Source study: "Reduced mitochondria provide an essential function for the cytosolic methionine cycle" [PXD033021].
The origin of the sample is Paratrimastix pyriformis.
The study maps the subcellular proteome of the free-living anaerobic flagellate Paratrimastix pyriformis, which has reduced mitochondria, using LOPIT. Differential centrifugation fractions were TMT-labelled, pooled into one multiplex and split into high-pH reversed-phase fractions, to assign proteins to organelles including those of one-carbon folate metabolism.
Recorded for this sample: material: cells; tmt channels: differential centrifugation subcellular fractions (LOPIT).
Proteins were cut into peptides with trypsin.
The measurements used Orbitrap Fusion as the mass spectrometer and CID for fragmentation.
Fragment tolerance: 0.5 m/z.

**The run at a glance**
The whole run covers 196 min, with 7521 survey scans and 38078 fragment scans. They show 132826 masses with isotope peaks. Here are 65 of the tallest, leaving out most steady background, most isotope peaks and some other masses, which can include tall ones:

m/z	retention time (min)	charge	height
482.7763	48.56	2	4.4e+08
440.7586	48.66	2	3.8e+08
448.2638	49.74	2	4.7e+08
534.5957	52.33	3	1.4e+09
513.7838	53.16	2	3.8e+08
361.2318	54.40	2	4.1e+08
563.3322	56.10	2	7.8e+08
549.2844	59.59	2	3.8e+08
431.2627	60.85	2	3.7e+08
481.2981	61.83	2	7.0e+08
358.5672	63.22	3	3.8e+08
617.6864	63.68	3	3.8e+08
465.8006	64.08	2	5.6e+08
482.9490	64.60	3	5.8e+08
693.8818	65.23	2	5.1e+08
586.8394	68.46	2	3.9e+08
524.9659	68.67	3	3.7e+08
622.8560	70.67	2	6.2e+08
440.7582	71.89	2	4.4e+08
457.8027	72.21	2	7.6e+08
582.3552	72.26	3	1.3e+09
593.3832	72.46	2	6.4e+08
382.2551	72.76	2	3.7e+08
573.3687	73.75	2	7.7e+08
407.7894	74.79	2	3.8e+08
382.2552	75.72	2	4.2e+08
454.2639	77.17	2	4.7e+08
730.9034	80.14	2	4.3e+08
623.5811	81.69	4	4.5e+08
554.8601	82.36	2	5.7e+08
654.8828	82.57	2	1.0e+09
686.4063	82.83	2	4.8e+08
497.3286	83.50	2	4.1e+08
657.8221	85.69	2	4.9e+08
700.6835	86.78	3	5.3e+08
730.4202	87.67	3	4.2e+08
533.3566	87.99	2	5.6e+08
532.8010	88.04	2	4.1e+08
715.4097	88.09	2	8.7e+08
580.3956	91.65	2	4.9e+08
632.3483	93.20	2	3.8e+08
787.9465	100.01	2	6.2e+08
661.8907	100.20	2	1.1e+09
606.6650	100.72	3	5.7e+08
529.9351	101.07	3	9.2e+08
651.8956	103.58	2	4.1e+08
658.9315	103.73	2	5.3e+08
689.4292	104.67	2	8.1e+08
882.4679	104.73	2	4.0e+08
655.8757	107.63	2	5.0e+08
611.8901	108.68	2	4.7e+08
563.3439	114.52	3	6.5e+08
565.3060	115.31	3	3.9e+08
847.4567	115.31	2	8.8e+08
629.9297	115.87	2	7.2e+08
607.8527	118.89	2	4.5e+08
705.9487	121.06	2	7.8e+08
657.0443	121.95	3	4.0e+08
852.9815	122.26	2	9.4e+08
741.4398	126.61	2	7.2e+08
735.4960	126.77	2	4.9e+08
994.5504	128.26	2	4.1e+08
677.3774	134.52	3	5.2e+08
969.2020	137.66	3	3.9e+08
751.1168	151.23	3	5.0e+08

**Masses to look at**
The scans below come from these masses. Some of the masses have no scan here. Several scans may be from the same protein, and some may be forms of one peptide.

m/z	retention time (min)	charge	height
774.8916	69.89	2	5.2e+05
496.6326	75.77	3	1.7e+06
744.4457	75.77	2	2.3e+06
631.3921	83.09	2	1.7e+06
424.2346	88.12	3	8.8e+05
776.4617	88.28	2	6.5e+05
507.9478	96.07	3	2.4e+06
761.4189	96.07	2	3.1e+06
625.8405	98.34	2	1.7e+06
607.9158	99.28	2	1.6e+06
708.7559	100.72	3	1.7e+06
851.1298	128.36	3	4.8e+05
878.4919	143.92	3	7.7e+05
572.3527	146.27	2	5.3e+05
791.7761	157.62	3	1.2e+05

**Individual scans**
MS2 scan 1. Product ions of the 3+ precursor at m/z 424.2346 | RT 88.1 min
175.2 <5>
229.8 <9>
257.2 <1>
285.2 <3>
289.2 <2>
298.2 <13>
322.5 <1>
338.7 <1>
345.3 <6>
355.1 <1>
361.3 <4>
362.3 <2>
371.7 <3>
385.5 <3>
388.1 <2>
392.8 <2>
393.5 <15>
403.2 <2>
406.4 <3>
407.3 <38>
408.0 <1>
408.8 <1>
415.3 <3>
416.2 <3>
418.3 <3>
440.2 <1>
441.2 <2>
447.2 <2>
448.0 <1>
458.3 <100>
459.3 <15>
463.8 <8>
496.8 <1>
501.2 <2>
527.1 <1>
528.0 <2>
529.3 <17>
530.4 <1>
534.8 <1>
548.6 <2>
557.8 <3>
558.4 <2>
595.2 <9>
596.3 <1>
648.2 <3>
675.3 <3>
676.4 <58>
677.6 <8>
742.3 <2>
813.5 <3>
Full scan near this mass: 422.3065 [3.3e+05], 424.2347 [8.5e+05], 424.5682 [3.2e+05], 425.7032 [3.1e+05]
Possible identities:
1) [TMT6plex]-DALFHPWR 0.99
Annotation: y1+ = 175.2, y2+ = 361.3, y3+ = 458.3, y3++ = 229.8, y4+ = 595.2, y4++ = 298.2, y5++ = 371.7, y7++ = 463.8, b1+ = 345.3, b3+ = 529.3, b4+ = 676.4, b5+ = 813.5, b5++ = 407.3, y3-NH3+ = 441.2, prec-H2O+++ = 418.3, y3+ 13C = 459.3, b3+ 13C = 530.4, y4+ 13C = 596.3

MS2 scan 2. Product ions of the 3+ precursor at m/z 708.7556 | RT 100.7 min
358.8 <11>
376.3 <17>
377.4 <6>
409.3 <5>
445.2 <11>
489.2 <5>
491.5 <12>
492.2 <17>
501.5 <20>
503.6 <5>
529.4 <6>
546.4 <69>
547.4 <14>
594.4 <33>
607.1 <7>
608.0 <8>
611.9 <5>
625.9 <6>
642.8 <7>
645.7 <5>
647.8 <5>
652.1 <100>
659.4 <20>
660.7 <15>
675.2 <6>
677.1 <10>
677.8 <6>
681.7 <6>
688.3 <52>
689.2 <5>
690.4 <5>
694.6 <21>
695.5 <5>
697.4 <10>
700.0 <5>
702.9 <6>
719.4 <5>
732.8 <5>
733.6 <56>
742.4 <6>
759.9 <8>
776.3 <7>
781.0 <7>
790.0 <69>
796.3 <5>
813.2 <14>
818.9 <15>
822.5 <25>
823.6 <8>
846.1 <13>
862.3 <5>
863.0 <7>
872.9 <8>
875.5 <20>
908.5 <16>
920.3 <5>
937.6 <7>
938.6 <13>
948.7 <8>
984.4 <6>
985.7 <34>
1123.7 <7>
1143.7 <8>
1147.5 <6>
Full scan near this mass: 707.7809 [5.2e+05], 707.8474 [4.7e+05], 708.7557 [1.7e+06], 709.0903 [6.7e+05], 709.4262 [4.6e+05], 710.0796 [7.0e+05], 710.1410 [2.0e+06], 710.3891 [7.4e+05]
Possible identities:
1) [TMT6plex]-K[TMT6plex]ETALGEDYLGIK[TMT6plex] 0.99
Annotation: y1+ = 376.3, y2+ = 489.2, y3+ = 546.4, y4+ = 659.4, y5+ = 822.5, y6+ = 937.6, y8+ = 1123.7, b2++ = 358.8, b3++ = 409.3, b4++ = 445.2, b5++ = 501.5, b7++ = 594.4, b8++ = 652.1, b9++ = 733.6, b10++ = 790.0, b11++ = 818.9, b12++ = 875.5, y3-NH3+ = 529.4, a2+ = 688.3, y1+ 13C = 377.4, y3+ 13C = 547.4, y5+ 13C = 823.6

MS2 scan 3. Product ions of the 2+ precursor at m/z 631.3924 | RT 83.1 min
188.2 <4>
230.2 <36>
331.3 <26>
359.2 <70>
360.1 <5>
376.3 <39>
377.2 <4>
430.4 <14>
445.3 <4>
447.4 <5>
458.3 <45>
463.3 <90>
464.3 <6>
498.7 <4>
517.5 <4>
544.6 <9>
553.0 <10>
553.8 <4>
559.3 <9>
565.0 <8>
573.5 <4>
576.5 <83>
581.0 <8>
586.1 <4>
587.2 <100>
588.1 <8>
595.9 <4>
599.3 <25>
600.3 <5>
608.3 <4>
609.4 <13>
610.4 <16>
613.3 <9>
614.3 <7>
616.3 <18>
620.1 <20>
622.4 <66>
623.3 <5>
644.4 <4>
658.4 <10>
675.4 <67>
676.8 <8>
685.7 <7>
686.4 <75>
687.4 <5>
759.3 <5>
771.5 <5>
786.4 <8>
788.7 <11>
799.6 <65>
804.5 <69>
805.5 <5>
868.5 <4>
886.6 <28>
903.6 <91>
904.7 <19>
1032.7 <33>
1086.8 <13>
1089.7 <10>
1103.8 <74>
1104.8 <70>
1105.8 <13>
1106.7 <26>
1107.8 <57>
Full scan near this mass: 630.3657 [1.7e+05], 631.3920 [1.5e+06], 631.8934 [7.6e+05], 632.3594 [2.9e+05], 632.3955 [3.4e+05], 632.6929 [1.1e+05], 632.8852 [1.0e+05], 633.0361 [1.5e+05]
Possible identities:
1) [TMT6plex]-EVEVLSK[TMT6plex] 0.99
Annotation: y1+ = 376.3, y2+ = 463.3, y3+ = 576.5, y4+ = 675.4, y5+ = 804.5, y6+ = 903.6, b1+ = 359.2, b2+ = 458.3, b3+ = 587.2, b4+ = 686.4, b5+ = 799.6, b6+ = 886.6, y2-H2O+ = 445.3, y5-H2O+ = 786.4, b6-H2O+ = 868.5, a1+ = 331.3, a2+ = 430.4, a5+ = 771.5, a3+ or y3-NH3+ = 559.3, a4+ or y4-NH3+ = 658.4, prec-H2O++ = 622.4, b1+ 13C = 360.1, y1+ 13C = 377.2, y2+ 13C = 464.3, b3+ 13C = 588.1, b4+ 13C = 687.4, y5+ 13C = 805.5, y6+ 13C = 904.7

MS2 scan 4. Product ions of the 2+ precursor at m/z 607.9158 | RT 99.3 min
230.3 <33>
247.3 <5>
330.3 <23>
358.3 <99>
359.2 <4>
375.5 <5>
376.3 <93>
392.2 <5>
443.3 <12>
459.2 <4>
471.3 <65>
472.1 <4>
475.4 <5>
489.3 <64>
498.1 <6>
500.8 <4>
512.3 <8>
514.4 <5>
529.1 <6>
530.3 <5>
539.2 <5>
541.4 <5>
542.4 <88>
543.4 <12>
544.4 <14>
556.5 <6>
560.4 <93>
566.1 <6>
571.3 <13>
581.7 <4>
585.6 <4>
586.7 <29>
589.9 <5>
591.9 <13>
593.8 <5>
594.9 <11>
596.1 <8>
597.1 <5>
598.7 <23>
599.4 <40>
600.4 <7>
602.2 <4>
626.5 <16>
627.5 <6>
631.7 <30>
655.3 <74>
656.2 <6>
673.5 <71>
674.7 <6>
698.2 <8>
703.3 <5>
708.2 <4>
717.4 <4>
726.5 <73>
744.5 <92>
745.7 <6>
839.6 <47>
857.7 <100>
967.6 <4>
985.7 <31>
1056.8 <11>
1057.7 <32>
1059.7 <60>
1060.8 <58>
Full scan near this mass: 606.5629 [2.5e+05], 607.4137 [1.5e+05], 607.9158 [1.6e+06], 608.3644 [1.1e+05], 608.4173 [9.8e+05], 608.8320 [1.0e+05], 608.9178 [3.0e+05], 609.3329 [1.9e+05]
Possible identities:
1) [TMT6plex]-QLIAAIK[TMT6plex] 0.90
Annotation: y1+ = 376.3, y2+ = 489.3, y3+ = 560.4, y5+ = 744.5, y6+ = 857.7, b1+ = 358.3, b2+ = 471.3, b4+ = 655.3, b5+ = 726.5, b6+ = 839.6, y3-H2O+ = 542.4, a1+ = 330.3, a2+ = 443.3, a3+ = 556.5, prec-H2O++ = 598.7, y3-H2O+ 13C = 543.4, b4+ 13C = 656.2, y5+ 13C = 745.7

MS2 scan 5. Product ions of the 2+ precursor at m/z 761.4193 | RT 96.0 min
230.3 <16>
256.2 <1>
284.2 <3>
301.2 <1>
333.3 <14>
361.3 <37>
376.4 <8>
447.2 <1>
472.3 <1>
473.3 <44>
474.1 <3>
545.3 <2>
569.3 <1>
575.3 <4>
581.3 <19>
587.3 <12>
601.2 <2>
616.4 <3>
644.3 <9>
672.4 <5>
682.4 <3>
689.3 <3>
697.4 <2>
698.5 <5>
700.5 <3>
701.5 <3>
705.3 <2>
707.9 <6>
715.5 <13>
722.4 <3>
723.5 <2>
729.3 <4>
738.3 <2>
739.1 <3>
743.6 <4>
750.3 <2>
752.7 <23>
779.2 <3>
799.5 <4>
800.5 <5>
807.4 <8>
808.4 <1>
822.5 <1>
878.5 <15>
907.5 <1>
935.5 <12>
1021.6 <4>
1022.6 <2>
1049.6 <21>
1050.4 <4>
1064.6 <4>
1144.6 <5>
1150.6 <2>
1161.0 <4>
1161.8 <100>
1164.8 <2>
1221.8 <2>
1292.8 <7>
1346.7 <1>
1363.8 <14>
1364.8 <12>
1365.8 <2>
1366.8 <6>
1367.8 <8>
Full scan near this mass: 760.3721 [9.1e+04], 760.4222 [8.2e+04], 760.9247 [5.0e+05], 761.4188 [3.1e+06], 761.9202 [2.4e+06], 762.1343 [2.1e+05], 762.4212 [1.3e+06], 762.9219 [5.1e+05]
Possible identities:
1) [TMT6plex]-MPWYQNPK[TMT6plex] 0.99
Annotation: y1+ = 376.4, y2+ = 473.3, y3+ = 587.3, y4+ = 715.5, y5+ = 878.5, y6+ = 1064.6, y7+ = 1161.8, y7++ = 581.3, b1+ = 361.3, b3+ = 644.3, b4+ = 807.4, b5+ = 935.5, b6+ = 1049.6, y3-H2O+ = 569.3, y4-H2O+ = 697.4, y4-NH3+ = 698.5, y7-NH3+ = 1144.6, a1+ = 333.3, a3+ = 616.4, prec-H2O++ = 752.7, y2+ 13C = 474.1, b4+ 13C = 808.4, b6+ 13C = 1050.4

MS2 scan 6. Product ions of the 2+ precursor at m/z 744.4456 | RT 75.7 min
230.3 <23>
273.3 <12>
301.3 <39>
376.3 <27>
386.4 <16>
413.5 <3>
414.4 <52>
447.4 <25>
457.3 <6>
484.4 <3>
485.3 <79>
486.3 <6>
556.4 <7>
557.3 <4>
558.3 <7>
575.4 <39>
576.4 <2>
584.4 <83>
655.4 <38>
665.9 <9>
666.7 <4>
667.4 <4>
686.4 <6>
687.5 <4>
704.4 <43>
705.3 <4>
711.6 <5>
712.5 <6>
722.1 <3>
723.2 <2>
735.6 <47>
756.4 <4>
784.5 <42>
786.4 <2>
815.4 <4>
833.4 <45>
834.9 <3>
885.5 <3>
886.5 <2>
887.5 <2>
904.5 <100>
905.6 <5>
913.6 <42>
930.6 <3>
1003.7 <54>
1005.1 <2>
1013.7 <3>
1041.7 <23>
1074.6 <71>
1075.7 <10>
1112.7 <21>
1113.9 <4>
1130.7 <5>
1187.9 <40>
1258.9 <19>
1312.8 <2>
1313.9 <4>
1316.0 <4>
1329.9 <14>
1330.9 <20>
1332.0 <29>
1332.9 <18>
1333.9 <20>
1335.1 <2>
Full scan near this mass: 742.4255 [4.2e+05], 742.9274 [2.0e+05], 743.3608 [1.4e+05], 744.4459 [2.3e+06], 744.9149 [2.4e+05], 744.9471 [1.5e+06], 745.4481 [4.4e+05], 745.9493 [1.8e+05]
Possible identities:
1) [TMT6plex]-AIAVAEEQAK[TMT6plex] 0.99
Annotation: y1+ = 376.3, y2+ = 447.4, y3+ = 575.4, y4+ = 704.4, y5+ = 833.4, y6+ = 904.5, y7+ = 1003.7, y8+ = 1074.6, y9+ = 1187.9, b1+ = 301.3, b2+ = 414.4, b3+ = 485.3, b4+ = 584.4, b5+ = 655.4, b6+ = 784.5, b7+ = 913.6, b8+ = 1041.7, b9+ = 1112.7, y3-NH3+ = 558.3, y4-H2O+ = 686.4, y5-H2O+ = 815.4, a1+ = 273.3, a2+ = 386.4, a3+ = 457.3, a4+ = 556.4, a6+ = 756.4, a7+ = 885.5, prec-H2O++ = 735.6, b3+ 13C = 486.3, y3+ 13C = 576.4, y4+ 13C = 705.3, y6+ 13C = 905.6, y8+ 13C = 1075.7

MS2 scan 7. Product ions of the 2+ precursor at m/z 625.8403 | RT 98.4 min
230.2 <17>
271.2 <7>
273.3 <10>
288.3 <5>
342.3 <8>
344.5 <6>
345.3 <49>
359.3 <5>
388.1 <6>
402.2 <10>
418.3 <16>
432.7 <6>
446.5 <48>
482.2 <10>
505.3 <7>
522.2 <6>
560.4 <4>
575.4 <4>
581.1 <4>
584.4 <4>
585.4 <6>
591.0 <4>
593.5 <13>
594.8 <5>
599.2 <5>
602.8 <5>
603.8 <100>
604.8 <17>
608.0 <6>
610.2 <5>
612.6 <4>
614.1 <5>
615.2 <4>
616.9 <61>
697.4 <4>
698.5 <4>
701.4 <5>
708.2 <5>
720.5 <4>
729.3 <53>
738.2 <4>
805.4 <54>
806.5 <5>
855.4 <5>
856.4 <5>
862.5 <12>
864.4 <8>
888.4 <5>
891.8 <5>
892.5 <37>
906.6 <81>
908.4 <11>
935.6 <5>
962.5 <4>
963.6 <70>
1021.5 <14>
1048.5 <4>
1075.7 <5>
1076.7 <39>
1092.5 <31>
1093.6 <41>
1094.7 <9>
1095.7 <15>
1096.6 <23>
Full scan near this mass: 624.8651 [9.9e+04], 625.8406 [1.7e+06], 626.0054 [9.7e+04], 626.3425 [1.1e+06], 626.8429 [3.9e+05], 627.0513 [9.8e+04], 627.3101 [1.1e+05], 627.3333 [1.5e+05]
Possible identities:
1) [TMT6plex]-DTPWYALR 0.99
Annotation: y2+ = 288.3, y3+ = 359.3, y6+ = 805.4, y7+ = 906.6, b1+ = 345.3, b2+ = 446.5, b4+ = 729.3, b5+ = 892.5, b6+ = 963.6, b7+ = 1076.7, y2-NH3+ = 271.2, y3-NH3+ = 342.3, a2+ = 418.3, a4+ = 701.4, prec-H2O++ = 616.9, y6+ 13C = 806.5

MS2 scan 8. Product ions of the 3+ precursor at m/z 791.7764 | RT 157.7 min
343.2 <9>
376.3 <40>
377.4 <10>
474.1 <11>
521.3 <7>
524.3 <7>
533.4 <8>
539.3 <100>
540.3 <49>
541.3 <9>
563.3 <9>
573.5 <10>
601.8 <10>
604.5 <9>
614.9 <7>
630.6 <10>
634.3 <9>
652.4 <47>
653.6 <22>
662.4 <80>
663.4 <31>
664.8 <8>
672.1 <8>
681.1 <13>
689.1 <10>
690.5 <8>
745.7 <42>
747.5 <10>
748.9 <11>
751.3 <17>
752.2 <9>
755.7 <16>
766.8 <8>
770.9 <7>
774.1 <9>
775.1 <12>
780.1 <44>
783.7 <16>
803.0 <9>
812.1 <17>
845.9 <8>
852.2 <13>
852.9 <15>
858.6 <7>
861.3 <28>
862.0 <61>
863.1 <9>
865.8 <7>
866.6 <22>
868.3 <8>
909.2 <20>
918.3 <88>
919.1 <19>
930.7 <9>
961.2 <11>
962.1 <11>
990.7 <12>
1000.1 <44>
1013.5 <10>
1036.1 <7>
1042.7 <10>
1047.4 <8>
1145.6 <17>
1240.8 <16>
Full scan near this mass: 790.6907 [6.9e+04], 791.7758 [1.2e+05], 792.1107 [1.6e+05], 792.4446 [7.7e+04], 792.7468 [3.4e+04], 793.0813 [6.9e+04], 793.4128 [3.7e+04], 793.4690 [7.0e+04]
Possible identities:
1) [TMT6plex]-VSFVPTDGLGGTFDVLYK[TMT6plex] 0.99
Annotation: y1+ = 376.3, y2+ = 539.3, y3+ = 652.4, y5+ = 866.6, y6+ = 1013.5, y9++ = 614.9, b3+ = 563.3, b4+ = 662.4, b9+ = 1145.6, b9++ = 573.5, b10++ = 601.8, b11++ = 630.6, b12++ = 681.1, b14++ = 812.1, b16++ = 918.3, y2-H2O+ = 521.3, b13-H2O++ = 745.7, b14-H2O++ = 803.0, b16-H2O++ = 909.2, b17-H2O++ = 990.7, y3-H2O+ or a4+ = 634.3, y1+ 13C = 377.4, y3+ 13C = 653.6, b4+ 13C = 663.4

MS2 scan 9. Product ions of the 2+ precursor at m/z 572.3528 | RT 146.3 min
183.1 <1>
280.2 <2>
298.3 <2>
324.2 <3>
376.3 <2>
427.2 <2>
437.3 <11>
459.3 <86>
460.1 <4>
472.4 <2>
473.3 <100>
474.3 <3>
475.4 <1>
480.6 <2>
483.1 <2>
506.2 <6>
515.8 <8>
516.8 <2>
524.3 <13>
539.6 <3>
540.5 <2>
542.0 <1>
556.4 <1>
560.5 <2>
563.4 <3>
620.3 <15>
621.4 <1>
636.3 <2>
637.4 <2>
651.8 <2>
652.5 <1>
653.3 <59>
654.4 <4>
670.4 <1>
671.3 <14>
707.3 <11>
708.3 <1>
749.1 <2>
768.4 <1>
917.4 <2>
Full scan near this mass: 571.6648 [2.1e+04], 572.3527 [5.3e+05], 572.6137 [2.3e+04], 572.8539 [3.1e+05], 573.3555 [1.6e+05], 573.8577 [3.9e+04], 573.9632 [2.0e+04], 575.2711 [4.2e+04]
Possible identities:
1) [Acetyl]-ALPISFPK[TMT6plex] 0.99
Annotation: y1+ = 376.3, y2+ = 473.3, y3+ = 620.3, y4+ = 707.3, y6++ = 459.3, y7++ = 515.8, b3+ = 324.2, b4+ = 437.3, b5+ = 524.3, b6+ = 671.3, b5-H2O+ = 506.2, prec-H2O++ = 563.4, y2+ 13C = 474.3, y3+ 13C = 621.4, y4+ 13C = 708.3

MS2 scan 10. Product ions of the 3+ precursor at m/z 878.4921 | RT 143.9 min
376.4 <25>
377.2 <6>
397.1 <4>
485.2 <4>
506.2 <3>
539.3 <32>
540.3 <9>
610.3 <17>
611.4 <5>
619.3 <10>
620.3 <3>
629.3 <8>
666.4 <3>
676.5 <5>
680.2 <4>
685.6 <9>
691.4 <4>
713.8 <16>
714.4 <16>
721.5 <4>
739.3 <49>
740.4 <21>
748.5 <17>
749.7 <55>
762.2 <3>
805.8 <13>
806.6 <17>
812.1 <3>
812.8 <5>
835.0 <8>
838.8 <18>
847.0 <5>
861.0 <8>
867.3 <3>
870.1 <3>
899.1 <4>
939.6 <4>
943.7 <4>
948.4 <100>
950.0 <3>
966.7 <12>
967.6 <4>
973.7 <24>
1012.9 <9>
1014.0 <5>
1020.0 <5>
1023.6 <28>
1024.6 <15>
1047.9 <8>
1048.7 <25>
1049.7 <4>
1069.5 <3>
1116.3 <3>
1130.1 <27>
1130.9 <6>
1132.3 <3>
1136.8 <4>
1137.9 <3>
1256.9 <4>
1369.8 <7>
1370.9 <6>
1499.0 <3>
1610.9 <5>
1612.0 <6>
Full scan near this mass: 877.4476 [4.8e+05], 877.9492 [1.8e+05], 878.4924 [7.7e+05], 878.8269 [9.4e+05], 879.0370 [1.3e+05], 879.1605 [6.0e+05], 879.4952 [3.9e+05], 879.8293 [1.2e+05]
Possible identities:
1) [TMT6plex]-LYIEPQPADLGAIGQVEAYK[TMT6plex] 0.99
Annotation: y1+ = 376.4, y2+ = 539.3, y3+ = 610.3, y4+ = 739.3, y5+ = 838.8, y6+ = 966.7, y7+ = 1023.6, y8+ = 1136.8, y16++ = 943.7, b2+ = 506.2, b3+ = 619.3, b4+ = 748.5, b6+ = 973.7, b9+ = 1256.9, b10+ = 1369.8, b10++ = 685.6, b11++ = 714.4, b12++ = 749.7, b13+ = 1610.9, b13++ = 805.8, b16++ = 948.4, b17++ = 1012.9, b19++ = 1130.1, y4-H2O+ = 721.5, b10-H2O++ = 676.5, y1+ 13C = 377.2, y2+ 13C = 540.3, y3+ 13C = 611.4, b3+ 13C = 620.3, y4+ 13C = 740.4, y6+ 13C = 967.6, y7+ 13C = 1024.6, b10+ 13C = 1370.9, b13+ 13C = 1612.0

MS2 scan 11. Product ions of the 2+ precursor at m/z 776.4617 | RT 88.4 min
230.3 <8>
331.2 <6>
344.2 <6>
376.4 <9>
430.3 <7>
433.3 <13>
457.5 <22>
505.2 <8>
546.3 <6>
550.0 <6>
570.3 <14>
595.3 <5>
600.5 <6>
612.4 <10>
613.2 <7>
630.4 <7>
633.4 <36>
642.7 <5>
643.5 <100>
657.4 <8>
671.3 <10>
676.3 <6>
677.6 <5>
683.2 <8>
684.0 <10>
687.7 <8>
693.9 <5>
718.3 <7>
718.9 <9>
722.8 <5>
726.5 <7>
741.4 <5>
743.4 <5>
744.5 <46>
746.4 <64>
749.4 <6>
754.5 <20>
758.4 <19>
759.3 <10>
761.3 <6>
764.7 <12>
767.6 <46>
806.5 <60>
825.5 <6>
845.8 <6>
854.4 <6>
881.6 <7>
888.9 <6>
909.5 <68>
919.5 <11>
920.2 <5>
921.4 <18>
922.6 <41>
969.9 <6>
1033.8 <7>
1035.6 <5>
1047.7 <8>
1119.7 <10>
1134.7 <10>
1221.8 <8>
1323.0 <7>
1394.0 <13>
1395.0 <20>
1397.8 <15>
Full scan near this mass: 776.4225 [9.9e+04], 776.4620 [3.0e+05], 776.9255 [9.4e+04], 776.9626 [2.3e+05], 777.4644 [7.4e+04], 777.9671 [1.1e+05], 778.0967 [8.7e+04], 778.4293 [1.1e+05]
Possible identities:
1) [TMT6plex]-TSSQIYPLGK[TMT6plex] 0.99
Annotation: y1+ = 376.4, y2+ = 433.3, y3+ = 546.3, y4+ = 643.5, y5+ = 806.5, y6+ = 919.5, y7+ = 1047.7, y8+ = 1134.7, y9+ = 1221.8, b1+ = 331.2, b3+ = 505.2, b4+ = 633.4, b5+ = 746.4, b6+ = 909.5, b8+ = 1119.7, prec-H2O++ = 767.6

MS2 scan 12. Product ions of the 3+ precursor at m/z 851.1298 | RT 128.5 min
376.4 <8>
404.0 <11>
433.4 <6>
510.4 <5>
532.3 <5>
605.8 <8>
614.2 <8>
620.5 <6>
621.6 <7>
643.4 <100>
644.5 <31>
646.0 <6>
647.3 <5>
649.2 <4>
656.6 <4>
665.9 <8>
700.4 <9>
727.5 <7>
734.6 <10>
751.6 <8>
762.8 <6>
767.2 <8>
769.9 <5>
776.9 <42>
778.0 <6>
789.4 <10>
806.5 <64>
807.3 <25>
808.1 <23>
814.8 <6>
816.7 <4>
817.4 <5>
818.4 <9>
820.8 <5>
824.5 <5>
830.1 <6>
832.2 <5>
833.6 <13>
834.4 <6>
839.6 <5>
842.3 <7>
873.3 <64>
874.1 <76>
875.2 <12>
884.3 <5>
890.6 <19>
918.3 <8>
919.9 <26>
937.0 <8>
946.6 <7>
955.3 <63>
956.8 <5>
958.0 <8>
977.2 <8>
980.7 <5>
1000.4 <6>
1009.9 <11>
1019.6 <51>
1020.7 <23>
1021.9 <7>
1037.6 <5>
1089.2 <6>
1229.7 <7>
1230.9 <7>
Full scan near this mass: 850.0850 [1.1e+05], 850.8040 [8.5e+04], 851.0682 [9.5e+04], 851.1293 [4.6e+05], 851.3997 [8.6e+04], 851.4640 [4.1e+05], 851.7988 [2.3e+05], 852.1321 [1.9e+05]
Relative to scan 11, the neutral mass is about 999.46 Da heavier. Shared peaks include that scan's y1+, y2+, y4+, y5+ and y6+.
Possible identities:
1) [TMT6plex]-SPDEM[Oxidation]LTPLTSSQIYPLGK[TMT6plex] 0.99
Annotation: y1+ = 376.4, y2+ = 433.4, y4+ = 643.4, y5+ = 806.5, y5++ = 404.0, y6+ = 919.9, y12++ = 767.2, b7+ = 1019.6, b9+ = 1229.7, b10++ = 665.9, b14++ = 873.3, b15++ = 955.3, y5-NH3+ = 789.4, b11-H2O++ = 700.4, y4+ 13C = 644.5, y5+ 13C = 807.3, b7+ 13C = 1020.7

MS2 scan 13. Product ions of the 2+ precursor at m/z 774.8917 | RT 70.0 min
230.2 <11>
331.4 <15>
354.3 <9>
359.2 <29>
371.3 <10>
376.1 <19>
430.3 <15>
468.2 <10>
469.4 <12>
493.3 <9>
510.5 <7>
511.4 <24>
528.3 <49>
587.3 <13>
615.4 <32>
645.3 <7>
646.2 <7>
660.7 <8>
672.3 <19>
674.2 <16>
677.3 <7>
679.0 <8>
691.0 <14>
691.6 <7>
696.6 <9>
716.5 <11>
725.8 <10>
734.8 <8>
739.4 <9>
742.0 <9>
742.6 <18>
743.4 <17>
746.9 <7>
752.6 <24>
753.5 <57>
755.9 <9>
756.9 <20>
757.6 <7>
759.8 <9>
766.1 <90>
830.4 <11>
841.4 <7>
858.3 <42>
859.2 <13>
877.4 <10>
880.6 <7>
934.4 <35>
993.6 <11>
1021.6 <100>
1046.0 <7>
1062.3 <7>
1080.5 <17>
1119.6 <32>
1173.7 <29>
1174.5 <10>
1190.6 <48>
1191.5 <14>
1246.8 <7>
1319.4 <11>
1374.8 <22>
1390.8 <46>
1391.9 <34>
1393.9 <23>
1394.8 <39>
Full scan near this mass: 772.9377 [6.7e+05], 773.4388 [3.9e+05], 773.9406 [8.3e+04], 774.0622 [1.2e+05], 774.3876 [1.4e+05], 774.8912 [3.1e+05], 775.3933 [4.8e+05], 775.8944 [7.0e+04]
Possible identities:
1) [TMT6plex]-EAGQGWYPAGQR 0.99
Annotation: y5+ = 528.3, y7+ = 877.4, y8+ = 934.4, y8++ = 468.2, y10+ = 1119.6, y11+ = 1190.6, b1+ = 359.2, b2+ = 430.3, b4+ = 615.4, b5+ = 672.3, b6+ = 858.3, b7+ = 1021.6, b10+ = 1246.8, b11+ = 1374.8, y5-NH3+ = 511.4, b3-H2O+ = 469.4, b6-NH3+ = 841.4, a4+ = 587.3, prec-H2O++ = 766.1, b6+ 13C = 859.2, y11+ 13C = 1191.5

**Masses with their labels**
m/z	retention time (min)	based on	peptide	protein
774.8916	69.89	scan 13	[TMT6plex]-EAGQGWYPAGQR	CUB domain-containing protein (A0ABQ8UKI4)
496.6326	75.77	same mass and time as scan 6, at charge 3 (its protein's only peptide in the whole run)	[TMT6plex]-AIAVAEEQAK[TMT6plex]	Cyclin-dependent kinases regulatory subunit (A0ABQ8UDX3) (rests on one peptide)
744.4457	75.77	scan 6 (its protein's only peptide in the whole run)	[TMT6plex]-AIAVAEEQAK[TMT6plex]	Cyclin-dependent kinases regulatory subunit (A0ABQ8UDX3) (rests on one peptide)
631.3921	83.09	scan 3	[TMT6plex]-EVEVLSK[TMT6plex]	Protein kinase domain-containing protein (A0ABQ8UVR4)
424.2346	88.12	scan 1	[TMT6plex]-DALFHPWR	Transcription initiation factor TFIID subunit 5 (A0ABQ8UJQ3)
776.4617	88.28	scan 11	[TMT6plex]-TSSQIYPLGK[TMT6plex]	OST3 / OST6 family (A0ABQ8UDU9)
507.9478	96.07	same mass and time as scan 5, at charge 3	[TMT6plex]-MPWYQNPK[TMT6plex]	OST3 / OST6 family (A0ABQ8UDU9)
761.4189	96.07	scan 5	[TMT6plex]-MPWYQNPK[TMT6plex]	OST3 / OST6 family (A0ABQ8UDU9)
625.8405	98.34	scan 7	[TMT6plex]-DTPWYALR	Protein kinase domain-containing protein (A0ABQ8UVR4)
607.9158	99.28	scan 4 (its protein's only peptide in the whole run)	[TMT6plex]-QLIAAIK[TMT6plex]	Ankyrin repeat protein (A0ABQ8UDS7) (rests on one peptide)
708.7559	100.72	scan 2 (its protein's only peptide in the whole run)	[TMT6plex]-K[TMT6plex]ETALGEDYLGIK[TMT6plex]	Splicing factor YJU2 (A0ABQ8UQS9) (rests on one peptide)
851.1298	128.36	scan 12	[TMT6plex]-SPDEM[Oxidation]LTPLTSSQIYPLGK[TMT6plex]	OST3 / OST6 family (A0ABQ8UDU9)
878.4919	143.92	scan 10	[TMT6plex]-LYIEPQPADLGAIGQVEAYK[TMT6plex]	CUB domain-containing protein (A0ABQ8UKI4)
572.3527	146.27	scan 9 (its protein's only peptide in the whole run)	[Acetyl]-ALPISFPK[TMT6plex]	ATP-dependent kinase YFH7 (A0ABQ8U9J6) (rests on one peptide)
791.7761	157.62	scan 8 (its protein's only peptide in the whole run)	[TMT6plex]-VSFVPTDGLGGTFDVLYK[TMT6plex]	Low-density lipoprotein receptor-related protein (A0ABQ8UCE5) (rests on one peptide)

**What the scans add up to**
- Scans 3 and 7: 2 peptides of Protein kinase domain-containing protein (PAPYR_1758, A0ABQ8UVR4). These scans cover residues 351-358 and 589-595 of its 993 residues.
- Scans 5, 11 and 12: 3 peptides of OST3 / OST6 family (PAPYR_8630, A0ABQ8UDU9). These scans cover residues 108-126 and 150-157 of its 285 residues.
- Scans 10 and 13: 2 peptides of CUB domain-containing protein (PAPYR_4106, A0ABQ8UKI4). These scans cover residues 202-221 and 922-933 of its 1326 residues.